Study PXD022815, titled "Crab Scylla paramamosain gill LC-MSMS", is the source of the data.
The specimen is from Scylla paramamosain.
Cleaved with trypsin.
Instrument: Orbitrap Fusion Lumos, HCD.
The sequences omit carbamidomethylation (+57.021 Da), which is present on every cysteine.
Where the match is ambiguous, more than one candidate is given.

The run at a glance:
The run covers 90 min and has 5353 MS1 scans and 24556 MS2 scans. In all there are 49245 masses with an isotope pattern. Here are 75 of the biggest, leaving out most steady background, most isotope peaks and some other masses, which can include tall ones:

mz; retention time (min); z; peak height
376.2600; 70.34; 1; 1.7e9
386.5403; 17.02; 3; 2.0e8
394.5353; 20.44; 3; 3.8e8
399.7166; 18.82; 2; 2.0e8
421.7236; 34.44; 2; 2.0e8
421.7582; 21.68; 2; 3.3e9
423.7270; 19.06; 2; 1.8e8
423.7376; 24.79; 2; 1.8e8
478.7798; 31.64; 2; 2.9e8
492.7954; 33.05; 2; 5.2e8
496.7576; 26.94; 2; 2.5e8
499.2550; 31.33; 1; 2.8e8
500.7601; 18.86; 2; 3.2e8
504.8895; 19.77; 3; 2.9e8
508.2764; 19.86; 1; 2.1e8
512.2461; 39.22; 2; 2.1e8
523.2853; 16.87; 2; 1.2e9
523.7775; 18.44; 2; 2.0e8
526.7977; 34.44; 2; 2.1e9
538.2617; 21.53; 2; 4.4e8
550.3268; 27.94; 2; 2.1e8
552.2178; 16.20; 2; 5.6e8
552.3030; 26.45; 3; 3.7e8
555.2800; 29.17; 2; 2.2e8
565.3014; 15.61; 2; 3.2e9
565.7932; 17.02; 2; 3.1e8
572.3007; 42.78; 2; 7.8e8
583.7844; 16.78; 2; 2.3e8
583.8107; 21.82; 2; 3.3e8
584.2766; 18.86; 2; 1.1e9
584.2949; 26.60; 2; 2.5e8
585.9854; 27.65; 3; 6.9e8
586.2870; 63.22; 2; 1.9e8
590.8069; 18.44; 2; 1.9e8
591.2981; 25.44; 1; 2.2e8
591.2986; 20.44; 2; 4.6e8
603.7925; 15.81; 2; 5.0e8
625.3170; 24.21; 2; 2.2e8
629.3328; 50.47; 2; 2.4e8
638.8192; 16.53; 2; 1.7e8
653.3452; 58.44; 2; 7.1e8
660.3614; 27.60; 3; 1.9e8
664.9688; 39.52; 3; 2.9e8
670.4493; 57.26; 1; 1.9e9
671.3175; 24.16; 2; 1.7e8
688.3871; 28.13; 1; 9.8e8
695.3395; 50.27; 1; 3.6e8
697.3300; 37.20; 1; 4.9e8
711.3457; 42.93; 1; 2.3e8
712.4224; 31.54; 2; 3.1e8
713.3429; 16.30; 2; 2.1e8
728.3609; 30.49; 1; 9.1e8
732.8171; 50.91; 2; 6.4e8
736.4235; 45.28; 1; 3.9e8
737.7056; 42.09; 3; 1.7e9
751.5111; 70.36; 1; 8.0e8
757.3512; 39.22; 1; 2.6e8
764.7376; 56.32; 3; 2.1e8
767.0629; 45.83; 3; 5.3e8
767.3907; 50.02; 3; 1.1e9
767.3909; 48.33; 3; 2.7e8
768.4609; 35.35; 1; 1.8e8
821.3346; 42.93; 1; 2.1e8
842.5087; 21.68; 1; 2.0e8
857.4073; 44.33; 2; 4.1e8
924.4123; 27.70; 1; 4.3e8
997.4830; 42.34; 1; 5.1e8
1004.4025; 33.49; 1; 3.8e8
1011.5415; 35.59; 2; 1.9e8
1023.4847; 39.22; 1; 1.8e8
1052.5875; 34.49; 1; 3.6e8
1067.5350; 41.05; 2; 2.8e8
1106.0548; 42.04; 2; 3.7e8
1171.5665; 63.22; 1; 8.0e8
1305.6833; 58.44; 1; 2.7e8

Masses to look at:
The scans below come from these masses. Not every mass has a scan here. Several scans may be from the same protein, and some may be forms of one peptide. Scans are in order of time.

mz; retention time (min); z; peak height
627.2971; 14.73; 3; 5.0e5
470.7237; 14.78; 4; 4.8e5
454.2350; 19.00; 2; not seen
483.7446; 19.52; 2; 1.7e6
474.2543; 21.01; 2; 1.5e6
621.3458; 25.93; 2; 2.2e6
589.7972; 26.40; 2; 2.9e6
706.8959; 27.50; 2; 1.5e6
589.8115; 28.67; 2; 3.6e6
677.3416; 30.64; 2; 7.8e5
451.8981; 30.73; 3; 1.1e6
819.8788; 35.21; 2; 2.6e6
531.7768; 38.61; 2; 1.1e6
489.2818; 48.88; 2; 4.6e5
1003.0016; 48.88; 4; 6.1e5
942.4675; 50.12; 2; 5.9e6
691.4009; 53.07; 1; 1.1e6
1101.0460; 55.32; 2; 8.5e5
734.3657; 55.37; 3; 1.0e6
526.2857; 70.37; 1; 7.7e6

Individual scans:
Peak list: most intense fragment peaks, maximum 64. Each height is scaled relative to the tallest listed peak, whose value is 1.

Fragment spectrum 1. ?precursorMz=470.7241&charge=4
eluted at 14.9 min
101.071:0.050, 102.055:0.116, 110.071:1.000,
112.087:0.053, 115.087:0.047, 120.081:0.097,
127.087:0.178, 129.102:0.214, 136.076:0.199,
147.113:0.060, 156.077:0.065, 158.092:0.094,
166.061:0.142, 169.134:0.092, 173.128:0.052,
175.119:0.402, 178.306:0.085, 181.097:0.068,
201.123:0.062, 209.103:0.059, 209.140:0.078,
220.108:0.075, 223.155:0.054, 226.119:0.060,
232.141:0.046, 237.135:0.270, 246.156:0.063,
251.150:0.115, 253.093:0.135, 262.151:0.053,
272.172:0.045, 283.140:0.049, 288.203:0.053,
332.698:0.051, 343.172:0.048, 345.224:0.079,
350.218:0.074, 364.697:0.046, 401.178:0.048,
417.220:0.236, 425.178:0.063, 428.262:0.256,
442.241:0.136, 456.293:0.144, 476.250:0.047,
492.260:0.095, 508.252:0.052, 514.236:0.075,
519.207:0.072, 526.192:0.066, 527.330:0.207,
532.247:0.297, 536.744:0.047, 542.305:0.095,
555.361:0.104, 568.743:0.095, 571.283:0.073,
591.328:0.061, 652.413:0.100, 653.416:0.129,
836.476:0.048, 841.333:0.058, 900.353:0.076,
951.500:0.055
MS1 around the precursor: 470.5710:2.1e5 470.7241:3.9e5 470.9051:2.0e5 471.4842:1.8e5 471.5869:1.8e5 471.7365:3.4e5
Sequence: VHLENM[+15.9949]GSHDIVDGNAR 0.90
Annotated peaks: 175.119 [y1]; 246.156 [y2]; 417.220 [y4]; 532.247 [y5]; 237.135 [b2]; 350.218 [b3]; 568.743 [b10(2+)]; 158.092 [y1-NH3]; 343.172 [y3-NH3]; 514.236 [y5-H2O]; 209.140 [a2]; 102.055 [immonium E]; 110.071 [immonium H]; 112.087 [immonium R-NH3]

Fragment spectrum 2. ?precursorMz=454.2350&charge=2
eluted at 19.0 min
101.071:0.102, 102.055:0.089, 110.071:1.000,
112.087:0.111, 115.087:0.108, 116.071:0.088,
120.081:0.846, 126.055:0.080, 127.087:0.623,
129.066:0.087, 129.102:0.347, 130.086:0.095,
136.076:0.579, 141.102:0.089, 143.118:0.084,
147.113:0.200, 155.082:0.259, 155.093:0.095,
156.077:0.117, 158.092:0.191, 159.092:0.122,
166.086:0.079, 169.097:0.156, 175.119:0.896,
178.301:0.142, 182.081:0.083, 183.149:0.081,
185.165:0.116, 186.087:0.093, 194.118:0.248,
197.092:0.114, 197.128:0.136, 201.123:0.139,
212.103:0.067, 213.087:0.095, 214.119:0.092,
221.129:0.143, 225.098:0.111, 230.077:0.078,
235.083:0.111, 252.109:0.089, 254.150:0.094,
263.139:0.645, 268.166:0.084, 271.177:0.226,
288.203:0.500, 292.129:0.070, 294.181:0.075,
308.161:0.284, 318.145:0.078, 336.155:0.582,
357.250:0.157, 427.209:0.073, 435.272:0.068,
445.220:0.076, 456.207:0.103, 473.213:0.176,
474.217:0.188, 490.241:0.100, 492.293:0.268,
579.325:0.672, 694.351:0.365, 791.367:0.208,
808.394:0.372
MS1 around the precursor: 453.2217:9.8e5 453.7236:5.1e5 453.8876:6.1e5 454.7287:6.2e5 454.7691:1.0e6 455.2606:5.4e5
Sequence: VNDSGFIR 0.99
Annotated peaks: 175.119 [y1]; 288.203 [y2]; 435.272 [y3]; 492.293 [y4]; 579.325 [y5]; 694.351 [y6]; 808.394 [y7]; 214.119 [b2]; 158.092 [y1-NH3]; 271.177 [y2-NH3]; 791.367 [y7-NH3]; 197.092 [b2-NH3]; 292.129 [internal SGF]; 112.087 [immonium R-NH3]; 120.081 [immonium F]

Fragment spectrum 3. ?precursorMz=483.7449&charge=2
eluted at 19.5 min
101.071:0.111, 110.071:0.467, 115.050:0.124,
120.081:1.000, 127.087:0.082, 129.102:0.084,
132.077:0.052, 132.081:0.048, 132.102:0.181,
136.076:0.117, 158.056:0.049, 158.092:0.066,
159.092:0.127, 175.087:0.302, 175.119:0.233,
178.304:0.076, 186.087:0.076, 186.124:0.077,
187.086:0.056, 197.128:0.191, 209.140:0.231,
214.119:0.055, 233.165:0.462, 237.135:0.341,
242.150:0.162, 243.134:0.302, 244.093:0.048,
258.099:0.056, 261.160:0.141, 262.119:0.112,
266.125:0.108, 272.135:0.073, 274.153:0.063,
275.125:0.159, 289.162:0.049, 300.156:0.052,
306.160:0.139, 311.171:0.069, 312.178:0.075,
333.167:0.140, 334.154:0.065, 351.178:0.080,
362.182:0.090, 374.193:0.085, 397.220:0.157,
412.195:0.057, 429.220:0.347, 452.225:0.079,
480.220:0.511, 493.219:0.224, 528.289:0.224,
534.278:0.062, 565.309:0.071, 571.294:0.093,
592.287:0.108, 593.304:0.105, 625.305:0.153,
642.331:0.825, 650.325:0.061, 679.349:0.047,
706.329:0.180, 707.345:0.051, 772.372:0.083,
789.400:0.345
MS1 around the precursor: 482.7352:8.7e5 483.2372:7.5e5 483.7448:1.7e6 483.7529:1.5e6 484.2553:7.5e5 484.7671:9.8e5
Sequence: IFNVGM[+15.9949]NR 0.99
Annotated peaks: 175.119 [y1]; 289.162 [y2]; 493.219 [y4]; 592.287 [y5]; 706.329 [y6]; 261.160 [b2]; 158.092 [y1-NH3]; 272.135 [y2-NH3]; 429.220 [y4-CH4SO]; 528.289 [y5-CH4SO]; 642.331 [y6-CH4SO]; 789.400 [y7-CH4SO]; 233.165 [a2]; 120.081 [immonium F]

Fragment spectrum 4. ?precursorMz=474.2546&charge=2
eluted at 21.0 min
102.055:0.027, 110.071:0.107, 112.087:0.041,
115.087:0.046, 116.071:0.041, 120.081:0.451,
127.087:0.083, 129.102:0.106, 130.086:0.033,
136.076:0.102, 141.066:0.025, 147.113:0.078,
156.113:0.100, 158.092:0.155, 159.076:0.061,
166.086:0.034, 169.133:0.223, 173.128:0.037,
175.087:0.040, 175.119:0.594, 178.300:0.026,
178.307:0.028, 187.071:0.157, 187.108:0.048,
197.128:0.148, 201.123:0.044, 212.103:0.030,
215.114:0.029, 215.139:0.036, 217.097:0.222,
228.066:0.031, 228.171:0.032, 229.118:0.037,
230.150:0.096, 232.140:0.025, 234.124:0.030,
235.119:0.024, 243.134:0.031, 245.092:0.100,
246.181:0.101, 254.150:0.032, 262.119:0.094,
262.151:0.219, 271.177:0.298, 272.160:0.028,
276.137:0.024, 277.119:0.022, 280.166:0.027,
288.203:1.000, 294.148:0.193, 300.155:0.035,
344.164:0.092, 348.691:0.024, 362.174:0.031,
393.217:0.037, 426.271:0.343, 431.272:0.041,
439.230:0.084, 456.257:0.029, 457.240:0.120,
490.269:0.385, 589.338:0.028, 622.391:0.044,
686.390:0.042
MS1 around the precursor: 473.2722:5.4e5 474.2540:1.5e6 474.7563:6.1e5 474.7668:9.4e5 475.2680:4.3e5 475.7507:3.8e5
Sequence: FNPVPVM[+15.9949]K 0.99
Annotated peaks: 147.113 [y1]; 294.148 [y2]; 393.217 [y3]; 490.269 [y4]; 589.338 [y5]; 686.390 [y6]; 262.119 [b2]; 129.102 [y1-H2O]; 130.086 [y1-NH3]; 230.150 [y2-CH4SO]; 276.137 [y2-H2O]; 277.119 [y2-NH3]; 426.271 [y4-CH4SO]; 622.391 [y6-CH4SO]; 245.092 [b2-NH3]; 234.124 [a2]; 344.164 [internal PVM[+15.9949]]; 120.081 [immonium F]

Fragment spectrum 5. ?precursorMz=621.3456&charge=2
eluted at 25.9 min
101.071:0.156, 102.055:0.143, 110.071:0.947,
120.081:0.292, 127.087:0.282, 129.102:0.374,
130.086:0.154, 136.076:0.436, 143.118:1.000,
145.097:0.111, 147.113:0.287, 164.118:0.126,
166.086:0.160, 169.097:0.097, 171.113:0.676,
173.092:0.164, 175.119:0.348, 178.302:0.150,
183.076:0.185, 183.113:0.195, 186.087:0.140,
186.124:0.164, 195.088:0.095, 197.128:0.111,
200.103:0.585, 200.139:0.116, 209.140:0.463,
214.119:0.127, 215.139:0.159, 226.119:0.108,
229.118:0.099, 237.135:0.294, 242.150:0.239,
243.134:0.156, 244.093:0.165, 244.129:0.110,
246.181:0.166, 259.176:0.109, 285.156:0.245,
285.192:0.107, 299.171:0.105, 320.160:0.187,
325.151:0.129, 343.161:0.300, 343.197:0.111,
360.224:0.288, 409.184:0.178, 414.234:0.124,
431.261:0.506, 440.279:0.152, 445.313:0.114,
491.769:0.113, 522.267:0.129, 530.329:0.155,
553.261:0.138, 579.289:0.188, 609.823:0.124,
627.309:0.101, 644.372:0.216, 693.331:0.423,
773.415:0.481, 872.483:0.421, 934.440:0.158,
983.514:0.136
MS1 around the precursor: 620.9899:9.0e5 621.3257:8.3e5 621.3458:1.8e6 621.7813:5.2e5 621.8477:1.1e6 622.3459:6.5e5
Sequence: GIAQVENVANVK 0.99
Annotated peaks: 147.113 [y1]; 246.181 [y2]; 360.224 [y3]; 431.261 [y4]; 530.329 [y5]; 644.372 [y6]; 773.415 [y7]; 872.483 [y8]; 171.113 [b2]; 242.150 [b3]; 129.102 [y1-H2O]; 130.086 [y1-NH3]; 343.197 [y3-NH3]; 414.234 [y4-NH3]; 983.514 [y9-NH3]; 491.769 [y9-H2O(2+)]; 143.118 [a2]; 285.156 [internal NVA]; 299.171 [internal AQV]; 325.151 [internal VEN-H2O]; 343.161 [internal VEN]; 101.071 [immonium Q]; 102.055 [immonium E]

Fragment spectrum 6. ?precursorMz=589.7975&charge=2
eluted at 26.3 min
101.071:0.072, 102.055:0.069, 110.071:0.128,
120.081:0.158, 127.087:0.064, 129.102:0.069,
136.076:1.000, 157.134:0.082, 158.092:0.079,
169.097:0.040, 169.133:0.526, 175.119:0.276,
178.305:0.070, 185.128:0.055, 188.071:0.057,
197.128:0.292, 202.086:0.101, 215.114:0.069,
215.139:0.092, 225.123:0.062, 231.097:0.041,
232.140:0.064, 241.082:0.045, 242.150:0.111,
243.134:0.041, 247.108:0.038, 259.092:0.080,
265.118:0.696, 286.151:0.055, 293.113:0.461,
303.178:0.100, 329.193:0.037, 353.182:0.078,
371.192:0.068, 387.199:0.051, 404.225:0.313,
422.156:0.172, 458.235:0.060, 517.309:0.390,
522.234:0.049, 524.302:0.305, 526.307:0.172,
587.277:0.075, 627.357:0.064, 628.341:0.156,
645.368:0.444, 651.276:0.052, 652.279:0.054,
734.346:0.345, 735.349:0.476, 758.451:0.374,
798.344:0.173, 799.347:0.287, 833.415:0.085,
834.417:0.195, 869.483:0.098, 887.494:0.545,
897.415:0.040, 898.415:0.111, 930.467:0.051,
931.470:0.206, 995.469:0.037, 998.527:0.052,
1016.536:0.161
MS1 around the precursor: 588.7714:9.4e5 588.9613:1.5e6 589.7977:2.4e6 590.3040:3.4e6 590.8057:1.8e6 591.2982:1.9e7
Sequence: IAPVFEEM[+15.9949]AR 0.90
Annotated peaks: 175.119 [y1]; 522.234 [y4]; 651.276 [y5]; 798.344 [y6]; 897.415 [y7]; 185.128 [b2]; 158.092 [y1-NH3]; 329.193 [y3-CH4SO]; 458.235 [y4-CH4SO]; 587.277 [y5-CH4SO]; 734.346 [y6-CH4SO]; 833.415 [y7-CH4SO]; 930.467 [y8-CH4SO]; 157.134 [a2]; 102.055 [immonium E]; 120.081 [immonium F]

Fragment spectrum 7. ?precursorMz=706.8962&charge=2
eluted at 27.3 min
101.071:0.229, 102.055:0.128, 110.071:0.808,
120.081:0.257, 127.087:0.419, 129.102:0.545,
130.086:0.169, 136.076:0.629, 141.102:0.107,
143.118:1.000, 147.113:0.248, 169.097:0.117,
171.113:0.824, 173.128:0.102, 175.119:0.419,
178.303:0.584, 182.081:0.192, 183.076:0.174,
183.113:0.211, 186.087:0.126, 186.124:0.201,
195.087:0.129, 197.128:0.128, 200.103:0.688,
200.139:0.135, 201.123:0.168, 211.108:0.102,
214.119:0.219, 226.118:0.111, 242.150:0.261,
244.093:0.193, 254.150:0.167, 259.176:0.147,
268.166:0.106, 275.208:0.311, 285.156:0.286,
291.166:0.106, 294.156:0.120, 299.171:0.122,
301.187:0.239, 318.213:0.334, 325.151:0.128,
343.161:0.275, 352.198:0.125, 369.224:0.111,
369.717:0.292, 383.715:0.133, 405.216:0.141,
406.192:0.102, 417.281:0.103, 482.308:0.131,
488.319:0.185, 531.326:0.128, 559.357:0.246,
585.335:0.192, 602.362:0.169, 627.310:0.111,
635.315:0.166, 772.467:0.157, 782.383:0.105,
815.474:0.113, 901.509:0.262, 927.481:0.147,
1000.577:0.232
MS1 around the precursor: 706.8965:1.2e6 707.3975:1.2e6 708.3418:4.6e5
Relative to scan 5, this peptide measures about 171.10 Da heavier. Recurring here: scan 5's b2, b3 and y1. Moved by the same mass: scan 5's y2 to 417.281 (y3 here), y3 to 531.326 (y4 here), y4 to 602.362 (y5 here), y6 to 815.474 (y7 here).
Sequence: GIAQVENVANVK[+43.0058]K 0.85
Annotated peaks: 147.113 [y1]; 318.213 [y2]; 417.281 [y3]; 531.326 [y4]; 602.362 [y5]; 815.474 [y7]; 171.113 [b2]; 242.150 [b3]; 129.102 [y1-H2O]; 130.086 [y1-NH3]; 301.187 [y2-NH3]; 585.335 [y5-NH3]; 927.481 [y8-NH3]; 352.198 [b4-H2O]; 143.118 [a2]; 285.156 [internal NVA]; 299.171 [internal AQV]; 325.151 [internal VEN-H2O]; 343.161 [internal VEN]; 101.071 [immonium Q]; 102.055 [immonium E]

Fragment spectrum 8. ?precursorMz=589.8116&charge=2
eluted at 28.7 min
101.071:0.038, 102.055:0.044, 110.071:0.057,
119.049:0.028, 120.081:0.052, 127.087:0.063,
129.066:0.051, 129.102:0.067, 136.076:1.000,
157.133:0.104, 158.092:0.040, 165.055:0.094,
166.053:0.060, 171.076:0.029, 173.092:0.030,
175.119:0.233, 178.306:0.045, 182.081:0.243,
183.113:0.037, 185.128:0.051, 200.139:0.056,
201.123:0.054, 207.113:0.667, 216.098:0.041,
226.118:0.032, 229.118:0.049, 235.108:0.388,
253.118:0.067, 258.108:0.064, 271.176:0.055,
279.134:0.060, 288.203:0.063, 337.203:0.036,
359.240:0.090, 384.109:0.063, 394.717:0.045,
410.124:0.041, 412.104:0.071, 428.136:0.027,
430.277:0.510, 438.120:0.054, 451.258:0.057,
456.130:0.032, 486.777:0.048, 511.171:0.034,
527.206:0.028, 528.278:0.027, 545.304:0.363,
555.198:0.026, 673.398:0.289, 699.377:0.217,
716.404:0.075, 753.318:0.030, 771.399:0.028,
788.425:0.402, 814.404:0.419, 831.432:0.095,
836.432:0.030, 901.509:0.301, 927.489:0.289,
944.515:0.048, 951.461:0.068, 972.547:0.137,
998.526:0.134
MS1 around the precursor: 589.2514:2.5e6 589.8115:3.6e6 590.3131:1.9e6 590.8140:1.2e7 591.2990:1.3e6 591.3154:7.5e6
Sequence: not identified

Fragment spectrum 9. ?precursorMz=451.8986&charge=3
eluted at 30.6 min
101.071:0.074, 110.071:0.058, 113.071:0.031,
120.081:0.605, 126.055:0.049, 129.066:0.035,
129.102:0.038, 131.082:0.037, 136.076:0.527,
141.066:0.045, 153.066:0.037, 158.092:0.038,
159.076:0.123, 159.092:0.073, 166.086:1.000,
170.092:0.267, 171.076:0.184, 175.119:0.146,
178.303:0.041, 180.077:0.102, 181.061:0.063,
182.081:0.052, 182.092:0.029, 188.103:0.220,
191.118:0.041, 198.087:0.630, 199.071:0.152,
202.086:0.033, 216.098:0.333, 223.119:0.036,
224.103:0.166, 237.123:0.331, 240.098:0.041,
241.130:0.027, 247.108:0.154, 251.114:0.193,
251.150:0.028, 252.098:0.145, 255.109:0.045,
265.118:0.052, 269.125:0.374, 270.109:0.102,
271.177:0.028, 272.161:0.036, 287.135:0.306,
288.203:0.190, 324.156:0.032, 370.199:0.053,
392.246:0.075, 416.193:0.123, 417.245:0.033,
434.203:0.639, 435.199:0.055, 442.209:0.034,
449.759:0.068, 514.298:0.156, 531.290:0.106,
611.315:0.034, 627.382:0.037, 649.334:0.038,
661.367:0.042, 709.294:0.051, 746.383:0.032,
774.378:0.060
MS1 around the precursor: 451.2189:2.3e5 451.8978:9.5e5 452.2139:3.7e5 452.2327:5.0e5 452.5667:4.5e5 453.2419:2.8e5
Sequence: EYYDRLPELR 0.85 or EYYDRIPELR 0.15
The sequence fits with Ile and with Leu.
Annotated peaks for the first candidate: 175.119 [y1]; 288.203 [y2]; 417.245 [y3]; 514.298 [y4]; 627.382 [y5]; 392.246 [y6(2+)]; 449.759 [y7(2+)]; 531.290 [y8(2+)]; 158.092 [y1-NH3]; 271.177 [y2-NH3]; 709.294 [b5-H2O]; 265.118 [a2]; 136.076 [immonium Y]

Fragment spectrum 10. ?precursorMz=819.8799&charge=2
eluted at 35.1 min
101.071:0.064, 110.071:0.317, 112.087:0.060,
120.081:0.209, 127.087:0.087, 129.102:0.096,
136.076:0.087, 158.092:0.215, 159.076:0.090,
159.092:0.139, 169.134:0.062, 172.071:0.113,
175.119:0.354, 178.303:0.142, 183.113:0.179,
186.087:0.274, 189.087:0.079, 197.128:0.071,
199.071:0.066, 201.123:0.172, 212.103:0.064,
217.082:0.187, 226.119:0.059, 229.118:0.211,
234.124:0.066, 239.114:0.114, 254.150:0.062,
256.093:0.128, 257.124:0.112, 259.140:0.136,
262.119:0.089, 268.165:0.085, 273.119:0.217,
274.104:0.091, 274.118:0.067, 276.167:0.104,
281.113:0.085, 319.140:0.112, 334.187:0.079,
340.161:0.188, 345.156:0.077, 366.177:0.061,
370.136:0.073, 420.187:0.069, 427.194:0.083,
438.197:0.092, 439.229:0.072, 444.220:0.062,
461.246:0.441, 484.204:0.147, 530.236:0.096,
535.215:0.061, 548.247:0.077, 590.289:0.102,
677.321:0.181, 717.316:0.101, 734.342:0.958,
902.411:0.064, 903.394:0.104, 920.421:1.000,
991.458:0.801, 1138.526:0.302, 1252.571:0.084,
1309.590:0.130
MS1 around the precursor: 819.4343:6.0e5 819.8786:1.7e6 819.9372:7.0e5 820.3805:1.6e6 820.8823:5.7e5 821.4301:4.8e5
Sequence: LDTGNFAWGSEGQTR 0.99
Annotated peaks: 175.119 [y1]; 276.167 [y2]; 461.246 [y4]; 590.289 [y5]; 677.321 [y6]; 734.342 [y7]; 920.421 [y8]; 991.458 [y9]; 1138.526 [y10]; 1252.571 [y11]; 1309.590 [y12]; 229.118 [b2]; 158.092 [y1-NH3]; 259.140 [y2-NH3]; 444.220 [y4-NH3]; 717.316 [y7-NH3]; 902.411 [y8-H2O]; 903.394 [y8-NH3]; 484.204 [b5-NH3]; 201.123 [a2]; 159.076 [internal TG]; 172.071 [internal GN]; 186.087 [internal GQ]; 189.087 [internal DT-CO]; 199.071 [internal DT-H2O]; 217.082 [internal DT]; 234.124 [internal NF-CO]; 256.093 [internal DTG-H2O]; 262.119 [internal NF]; 273.119 [internal TGN]; 274.104 [internal DTG]; 319.140 [internal GNF]; 420.187 [internal TGNF]; 101.071 [immonium Q]; 112.087 [immonium R-NH3]; 120.081 [immonium F]; 159.092 [immonium W]

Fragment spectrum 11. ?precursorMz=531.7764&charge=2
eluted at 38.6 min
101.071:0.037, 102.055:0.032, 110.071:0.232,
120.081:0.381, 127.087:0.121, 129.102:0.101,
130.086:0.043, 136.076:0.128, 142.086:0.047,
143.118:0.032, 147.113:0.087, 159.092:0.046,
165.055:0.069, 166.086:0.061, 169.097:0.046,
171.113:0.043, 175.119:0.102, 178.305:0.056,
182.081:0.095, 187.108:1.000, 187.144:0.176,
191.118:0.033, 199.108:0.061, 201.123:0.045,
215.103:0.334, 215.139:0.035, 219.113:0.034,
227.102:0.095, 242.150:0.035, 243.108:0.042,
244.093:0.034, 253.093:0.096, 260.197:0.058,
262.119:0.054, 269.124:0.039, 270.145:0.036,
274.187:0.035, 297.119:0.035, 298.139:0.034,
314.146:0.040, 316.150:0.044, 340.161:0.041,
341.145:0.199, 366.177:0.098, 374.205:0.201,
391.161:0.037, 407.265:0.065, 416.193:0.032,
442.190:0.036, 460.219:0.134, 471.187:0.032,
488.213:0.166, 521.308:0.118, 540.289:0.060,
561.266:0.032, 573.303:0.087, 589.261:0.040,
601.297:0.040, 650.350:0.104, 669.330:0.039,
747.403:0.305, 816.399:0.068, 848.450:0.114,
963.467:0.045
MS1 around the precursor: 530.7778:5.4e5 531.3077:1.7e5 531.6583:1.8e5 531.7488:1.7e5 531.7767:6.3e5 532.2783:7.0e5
Sequence: DVTPENFLK 0.99
Annotated peaks: 147.113 [y1]; 260.197 [y2]; 407.265 [y3]; 521.308 [y4]; 650.350 [y5]; 747.403 [y6]; 374.205 [y6(2+)]; 848.450 [y7]; 215.103 [b2]; 316.150 [b3]; 129.102 [y1-H2O]; 130.086 [y1-NH3]; 298.139 [b3-H2O]; 187.108 [a2]; 171.113 [internal TP-CO]; 199.108 [internal TP]; 201.123 [internal VT]; 227.102 [internal PE]; 244.093 [internal EN]; 262.119 [internal NF]; 341.145 [internal PEN]; 391.161 [internal ENF]; 442.190 [internal TPEN]; 488.213 [internal PENF]; 601.297 [internal PENFL]; 102.055 [immonium E]; 120.081 [immonium F]

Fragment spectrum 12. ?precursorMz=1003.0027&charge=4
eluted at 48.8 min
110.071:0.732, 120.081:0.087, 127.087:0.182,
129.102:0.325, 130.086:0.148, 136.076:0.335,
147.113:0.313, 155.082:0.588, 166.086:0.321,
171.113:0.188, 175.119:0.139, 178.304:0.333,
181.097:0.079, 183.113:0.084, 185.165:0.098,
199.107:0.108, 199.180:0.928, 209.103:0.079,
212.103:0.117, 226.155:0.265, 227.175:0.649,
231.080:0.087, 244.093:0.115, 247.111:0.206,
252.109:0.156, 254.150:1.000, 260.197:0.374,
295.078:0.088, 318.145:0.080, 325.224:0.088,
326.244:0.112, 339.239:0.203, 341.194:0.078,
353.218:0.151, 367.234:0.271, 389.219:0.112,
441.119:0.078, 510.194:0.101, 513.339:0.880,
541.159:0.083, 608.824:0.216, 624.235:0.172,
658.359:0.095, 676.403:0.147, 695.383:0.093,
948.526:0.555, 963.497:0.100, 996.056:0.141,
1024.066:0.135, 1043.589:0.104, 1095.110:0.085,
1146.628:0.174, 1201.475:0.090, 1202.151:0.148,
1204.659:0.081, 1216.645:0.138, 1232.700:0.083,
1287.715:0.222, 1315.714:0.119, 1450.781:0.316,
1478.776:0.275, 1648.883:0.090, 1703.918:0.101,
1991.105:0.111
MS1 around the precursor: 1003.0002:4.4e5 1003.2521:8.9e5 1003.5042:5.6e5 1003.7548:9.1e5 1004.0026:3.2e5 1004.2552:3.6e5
Sequence: IIVM[+15.9949]M[+15.9949]YDDLAHNEENPTPGVVINRPDGPNVYPGVLK 0.90
Annotated peaks: 147.113 [y1]; 260.197 [y2]; 513.339 [y5]; 676.403 [y6]; 1043.589 [y10]; 1991.105 [y19]; 996.056 [y19(2+)]; 1095.110 [y21(2+)]; 1216.645 [y23(2+)]; 227.175 [b2]; 326.244 [b3]; 129.102 [y1-H2O]; 130.086 [y1-NH3]; 199.180 [a2]; 254.150 [internal PGV]; 318.145 [internal YPG]; 353.218 [internal PGVV]; 367.234 [internal PGVL]; 510.194 [internal HNEE]; 541.159 [internal M[+15.9949]YDD]; 110.071 [immonium H]; 136.076 [immonium Y]

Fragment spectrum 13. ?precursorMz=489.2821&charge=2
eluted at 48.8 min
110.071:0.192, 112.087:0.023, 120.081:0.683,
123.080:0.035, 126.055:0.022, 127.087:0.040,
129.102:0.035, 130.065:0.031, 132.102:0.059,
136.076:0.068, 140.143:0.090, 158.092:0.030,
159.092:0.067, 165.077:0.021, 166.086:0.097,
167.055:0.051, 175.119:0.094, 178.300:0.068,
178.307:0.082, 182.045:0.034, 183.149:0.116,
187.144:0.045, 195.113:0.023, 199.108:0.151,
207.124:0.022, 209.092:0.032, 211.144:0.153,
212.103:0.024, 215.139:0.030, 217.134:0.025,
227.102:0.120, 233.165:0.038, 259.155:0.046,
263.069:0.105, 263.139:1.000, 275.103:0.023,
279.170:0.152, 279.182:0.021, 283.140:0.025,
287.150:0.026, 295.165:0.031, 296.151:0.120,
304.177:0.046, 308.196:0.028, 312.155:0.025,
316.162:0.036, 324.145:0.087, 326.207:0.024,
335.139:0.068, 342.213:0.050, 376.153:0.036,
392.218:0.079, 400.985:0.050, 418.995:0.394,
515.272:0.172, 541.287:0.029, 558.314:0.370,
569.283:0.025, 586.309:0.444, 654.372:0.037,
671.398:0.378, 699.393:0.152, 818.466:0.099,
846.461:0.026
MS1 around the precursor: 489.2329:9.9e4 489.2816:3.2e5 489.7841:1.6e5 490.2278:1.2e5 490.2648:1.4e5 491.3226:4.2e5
Sequence: RFPNAIFL 0.95
Annotated peaks: 132.102 [y1]; 279.170 [y2]; 304.177 [b2]; 515.272 [b4]; 586.309 [b5]; 699.393 [b6]; 846.461 [b7]; 287.150 [b2-NH3]; 569.283 [b5-NH3]; 558.314 [a5]; 671.398 [a6]; 818.466 [a7]; 283.140 [internal PNA]; 112.087 [immonium R-NH3]; 120.081 [immonium F]

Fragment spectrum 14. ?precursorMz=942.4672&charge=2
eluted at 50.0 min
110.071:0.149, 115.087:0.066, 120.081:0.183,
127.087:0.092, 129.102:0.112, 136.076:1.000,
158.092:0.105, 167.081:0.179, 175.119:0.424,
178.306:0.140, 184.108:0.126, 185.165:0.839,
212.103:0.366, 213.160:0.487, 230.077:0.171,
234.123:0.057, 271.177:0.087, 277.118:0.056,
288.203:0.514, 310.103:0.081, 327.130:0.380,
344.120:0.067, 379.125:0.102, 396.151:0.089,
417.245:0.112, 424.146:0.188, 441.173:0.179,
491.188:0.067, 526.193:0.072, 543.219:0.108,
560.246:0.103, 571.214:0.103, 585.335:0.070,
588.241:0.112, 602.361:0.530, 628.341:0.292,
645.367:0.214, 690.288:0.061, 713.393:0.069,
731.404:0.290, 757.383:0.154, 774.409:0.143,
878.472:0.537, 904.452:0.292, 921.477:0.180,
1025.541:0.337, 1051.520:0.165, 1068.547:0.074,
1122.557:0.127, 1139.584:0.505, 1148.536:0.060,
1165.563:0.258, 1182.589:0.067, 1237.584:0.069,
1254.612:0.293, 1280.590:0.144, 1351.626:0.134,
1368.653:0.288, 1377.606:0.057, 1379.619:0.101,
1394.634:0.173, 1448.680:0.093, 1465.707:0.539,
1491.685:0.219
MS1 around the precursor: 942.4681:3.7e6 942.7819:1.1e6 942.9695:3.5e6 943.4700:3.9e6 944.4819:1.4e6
Sequence: none found

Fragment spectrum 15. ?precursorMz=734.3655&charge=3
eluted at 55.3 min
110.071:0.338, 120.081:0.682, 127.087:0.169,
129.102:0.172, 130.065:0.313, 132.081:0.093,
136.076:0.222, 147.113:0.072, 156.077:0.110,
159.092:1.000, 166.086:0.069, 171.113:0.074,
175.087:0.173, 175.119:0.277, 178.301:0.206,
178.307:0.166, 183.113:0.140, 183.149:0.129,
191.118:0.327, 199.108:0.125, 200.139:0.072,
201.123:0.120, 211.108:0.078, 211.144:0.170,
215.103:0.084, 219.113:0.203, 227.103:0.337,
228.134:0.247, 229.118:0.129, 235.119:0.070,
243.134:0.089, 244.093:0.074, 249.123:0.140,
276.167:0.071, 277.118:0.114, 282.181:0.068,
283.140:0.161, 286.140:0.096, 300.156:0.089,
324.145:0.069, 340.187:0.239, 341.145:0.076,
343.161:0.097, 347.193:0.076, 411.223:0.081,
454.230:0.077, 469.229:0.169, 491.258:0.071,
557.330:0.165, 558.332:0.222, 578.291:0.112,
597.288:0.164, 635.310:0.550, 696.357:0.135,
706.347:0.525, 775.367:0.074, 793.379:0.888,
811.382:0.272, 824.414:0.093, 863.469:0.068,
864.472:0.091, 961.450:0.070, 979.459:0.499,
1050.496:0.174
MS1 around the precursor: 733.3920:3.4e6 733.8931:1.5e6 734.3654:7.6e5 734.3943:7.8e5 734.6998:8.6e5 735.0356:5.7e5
Sequence: INPELEGAVDLAWSAGSNTTR 0.99
Annotated peaks: 175.119 [y1]; 276.167 [y2]; 491.258 [y4]; 578.291 [y5]; 635.310 [y6]; 706.347 [y7]; 793.379 [y8]; 979.459 [y9]; 1050.496 [y10]; 228.134 [b2]; 454.230 [b4]; 696.357 [b6]; 824.414 [b8]; 775.367 [y8-H2O]; 961.450 [y9-H2O]; 211.108 [b2-NH3]; 200.139 [a2]; 171.113 [internal AV]; 199.108 [internal PE-CO]; 201.123 [internal DL-CO]; 215.103 [internal VD]; 227.103 [internal PE]; 229.118 [internal DL]; 243.134 [internal EL]; 286.140 [internal AVD]; 300.156 [internal LEG]; 340.187 [internal PEL]; 341.145 [internal NPE]; 343.161 [internal GAVD]; 469.229 [internal PELE]; 597.288 [internal PELEGA]; 159.092 [immonium W]

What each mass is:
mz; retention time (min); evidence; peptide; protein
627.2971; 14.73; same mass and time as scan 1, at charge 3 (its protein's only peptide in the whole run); VHLENM[+15.9949]GSHDIVDGNAR; Spectrin beta chain (A0AAW0UD94) (rests on one peptide)
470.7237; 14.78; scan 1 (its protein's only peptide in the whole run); VHLENM[+15.9949]GSHDIVDGNAR; Spectrin beta chain (A0AAW0UD94) (rests on one peptide)
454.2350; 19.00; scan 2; VNDSGFIR; Alpha-1,4 glucan phosphorylase (A0AAW0SUC6)
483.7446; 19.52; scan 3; IFNVGM[+15.9949]NR; Disease resistance R13L4/SHOC-2-like LRR domain-containing protein (A0AAW0SU11)
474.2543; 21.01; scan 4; FNPVPVM[+15.9949]K; 3-hydroxyacyl-CoA dehydrogenase (A0AAW0TFN9)
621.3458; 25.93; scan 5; GIAQVENVANVK; Alpha-1,4 glucan phosphorylase (A0AAW0SUC6)
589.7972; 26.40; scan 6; IAPVFEEM[+15.9949]AR; Thioredoxin-like protein 1 (A0AAW0UHB6)
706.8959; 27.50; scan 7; GIAQVENVANVK[+43.0058]K; Alpha-1,4 glucan phosphorylase (A0AAW0SUC6)
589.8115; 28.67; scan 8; unassigned; -
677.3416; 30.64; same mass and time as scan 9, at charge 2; EYYDRLPELR; Alpha-1,4 glucan phosphorylase (A0AAW0SUC6)
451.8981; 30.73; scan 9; EYYDRLPELR; Alpha-1,4 glucan phosphorylase (A0AAW0SUC6)
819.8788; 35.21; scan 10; LDTGNFAWGSEGQTR; 40S ribosomal protein S8 (A0AAW0U380)
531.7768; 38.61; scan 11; DVTPENFLK; legumain (A0AAW0T2Z2)
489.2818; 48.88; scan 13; RFPNAIFL; Thioredoxin-like protein 1 (A0AAW0UHB6)
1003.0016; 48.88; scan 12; IIVM[+15.9949]M[+15.9949]YDDLAHNEENPTPGVVINRPDGPNVYPGVLK; legumain (A0AAW0T2Z2)
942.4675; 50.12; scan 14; unassigned; -
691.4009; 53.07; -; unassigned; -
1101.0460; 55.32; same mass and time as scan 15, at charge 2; INPELEGAVDLAWSAGSNTTR; Voltage-dependent anion-selective channel protein 3 (A0AAW0TLF0)
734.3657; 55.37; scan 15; INPELEGAVDLAWSAGSNTTR; Voltage-dependent anion-selective channel protein 3 (A0AAW0TLF0)
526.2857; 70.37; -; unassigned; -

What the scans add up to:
- Scans 2, 5, 7 and 9: 4 peptides of Alpha-1,4 glucan phosphorylase (O3P69_009645, A0AAW0SUC6). These scans cover residues 18-30, 526-533 and 731-740 of its 849 residues.
- Scans 6 and 13: 2 peptides of Thioredoxin-like protein 1 (O3P69_003897, A0AAW0UHB6). These scans cover residues 41-58 of its 288 residues.
- Scans 11 and 12: 2 peptides of legumain (O3P69_015146, A0AAW0T2Z2). These scans cover residues 69-104 and 110-118 of its 448 residues.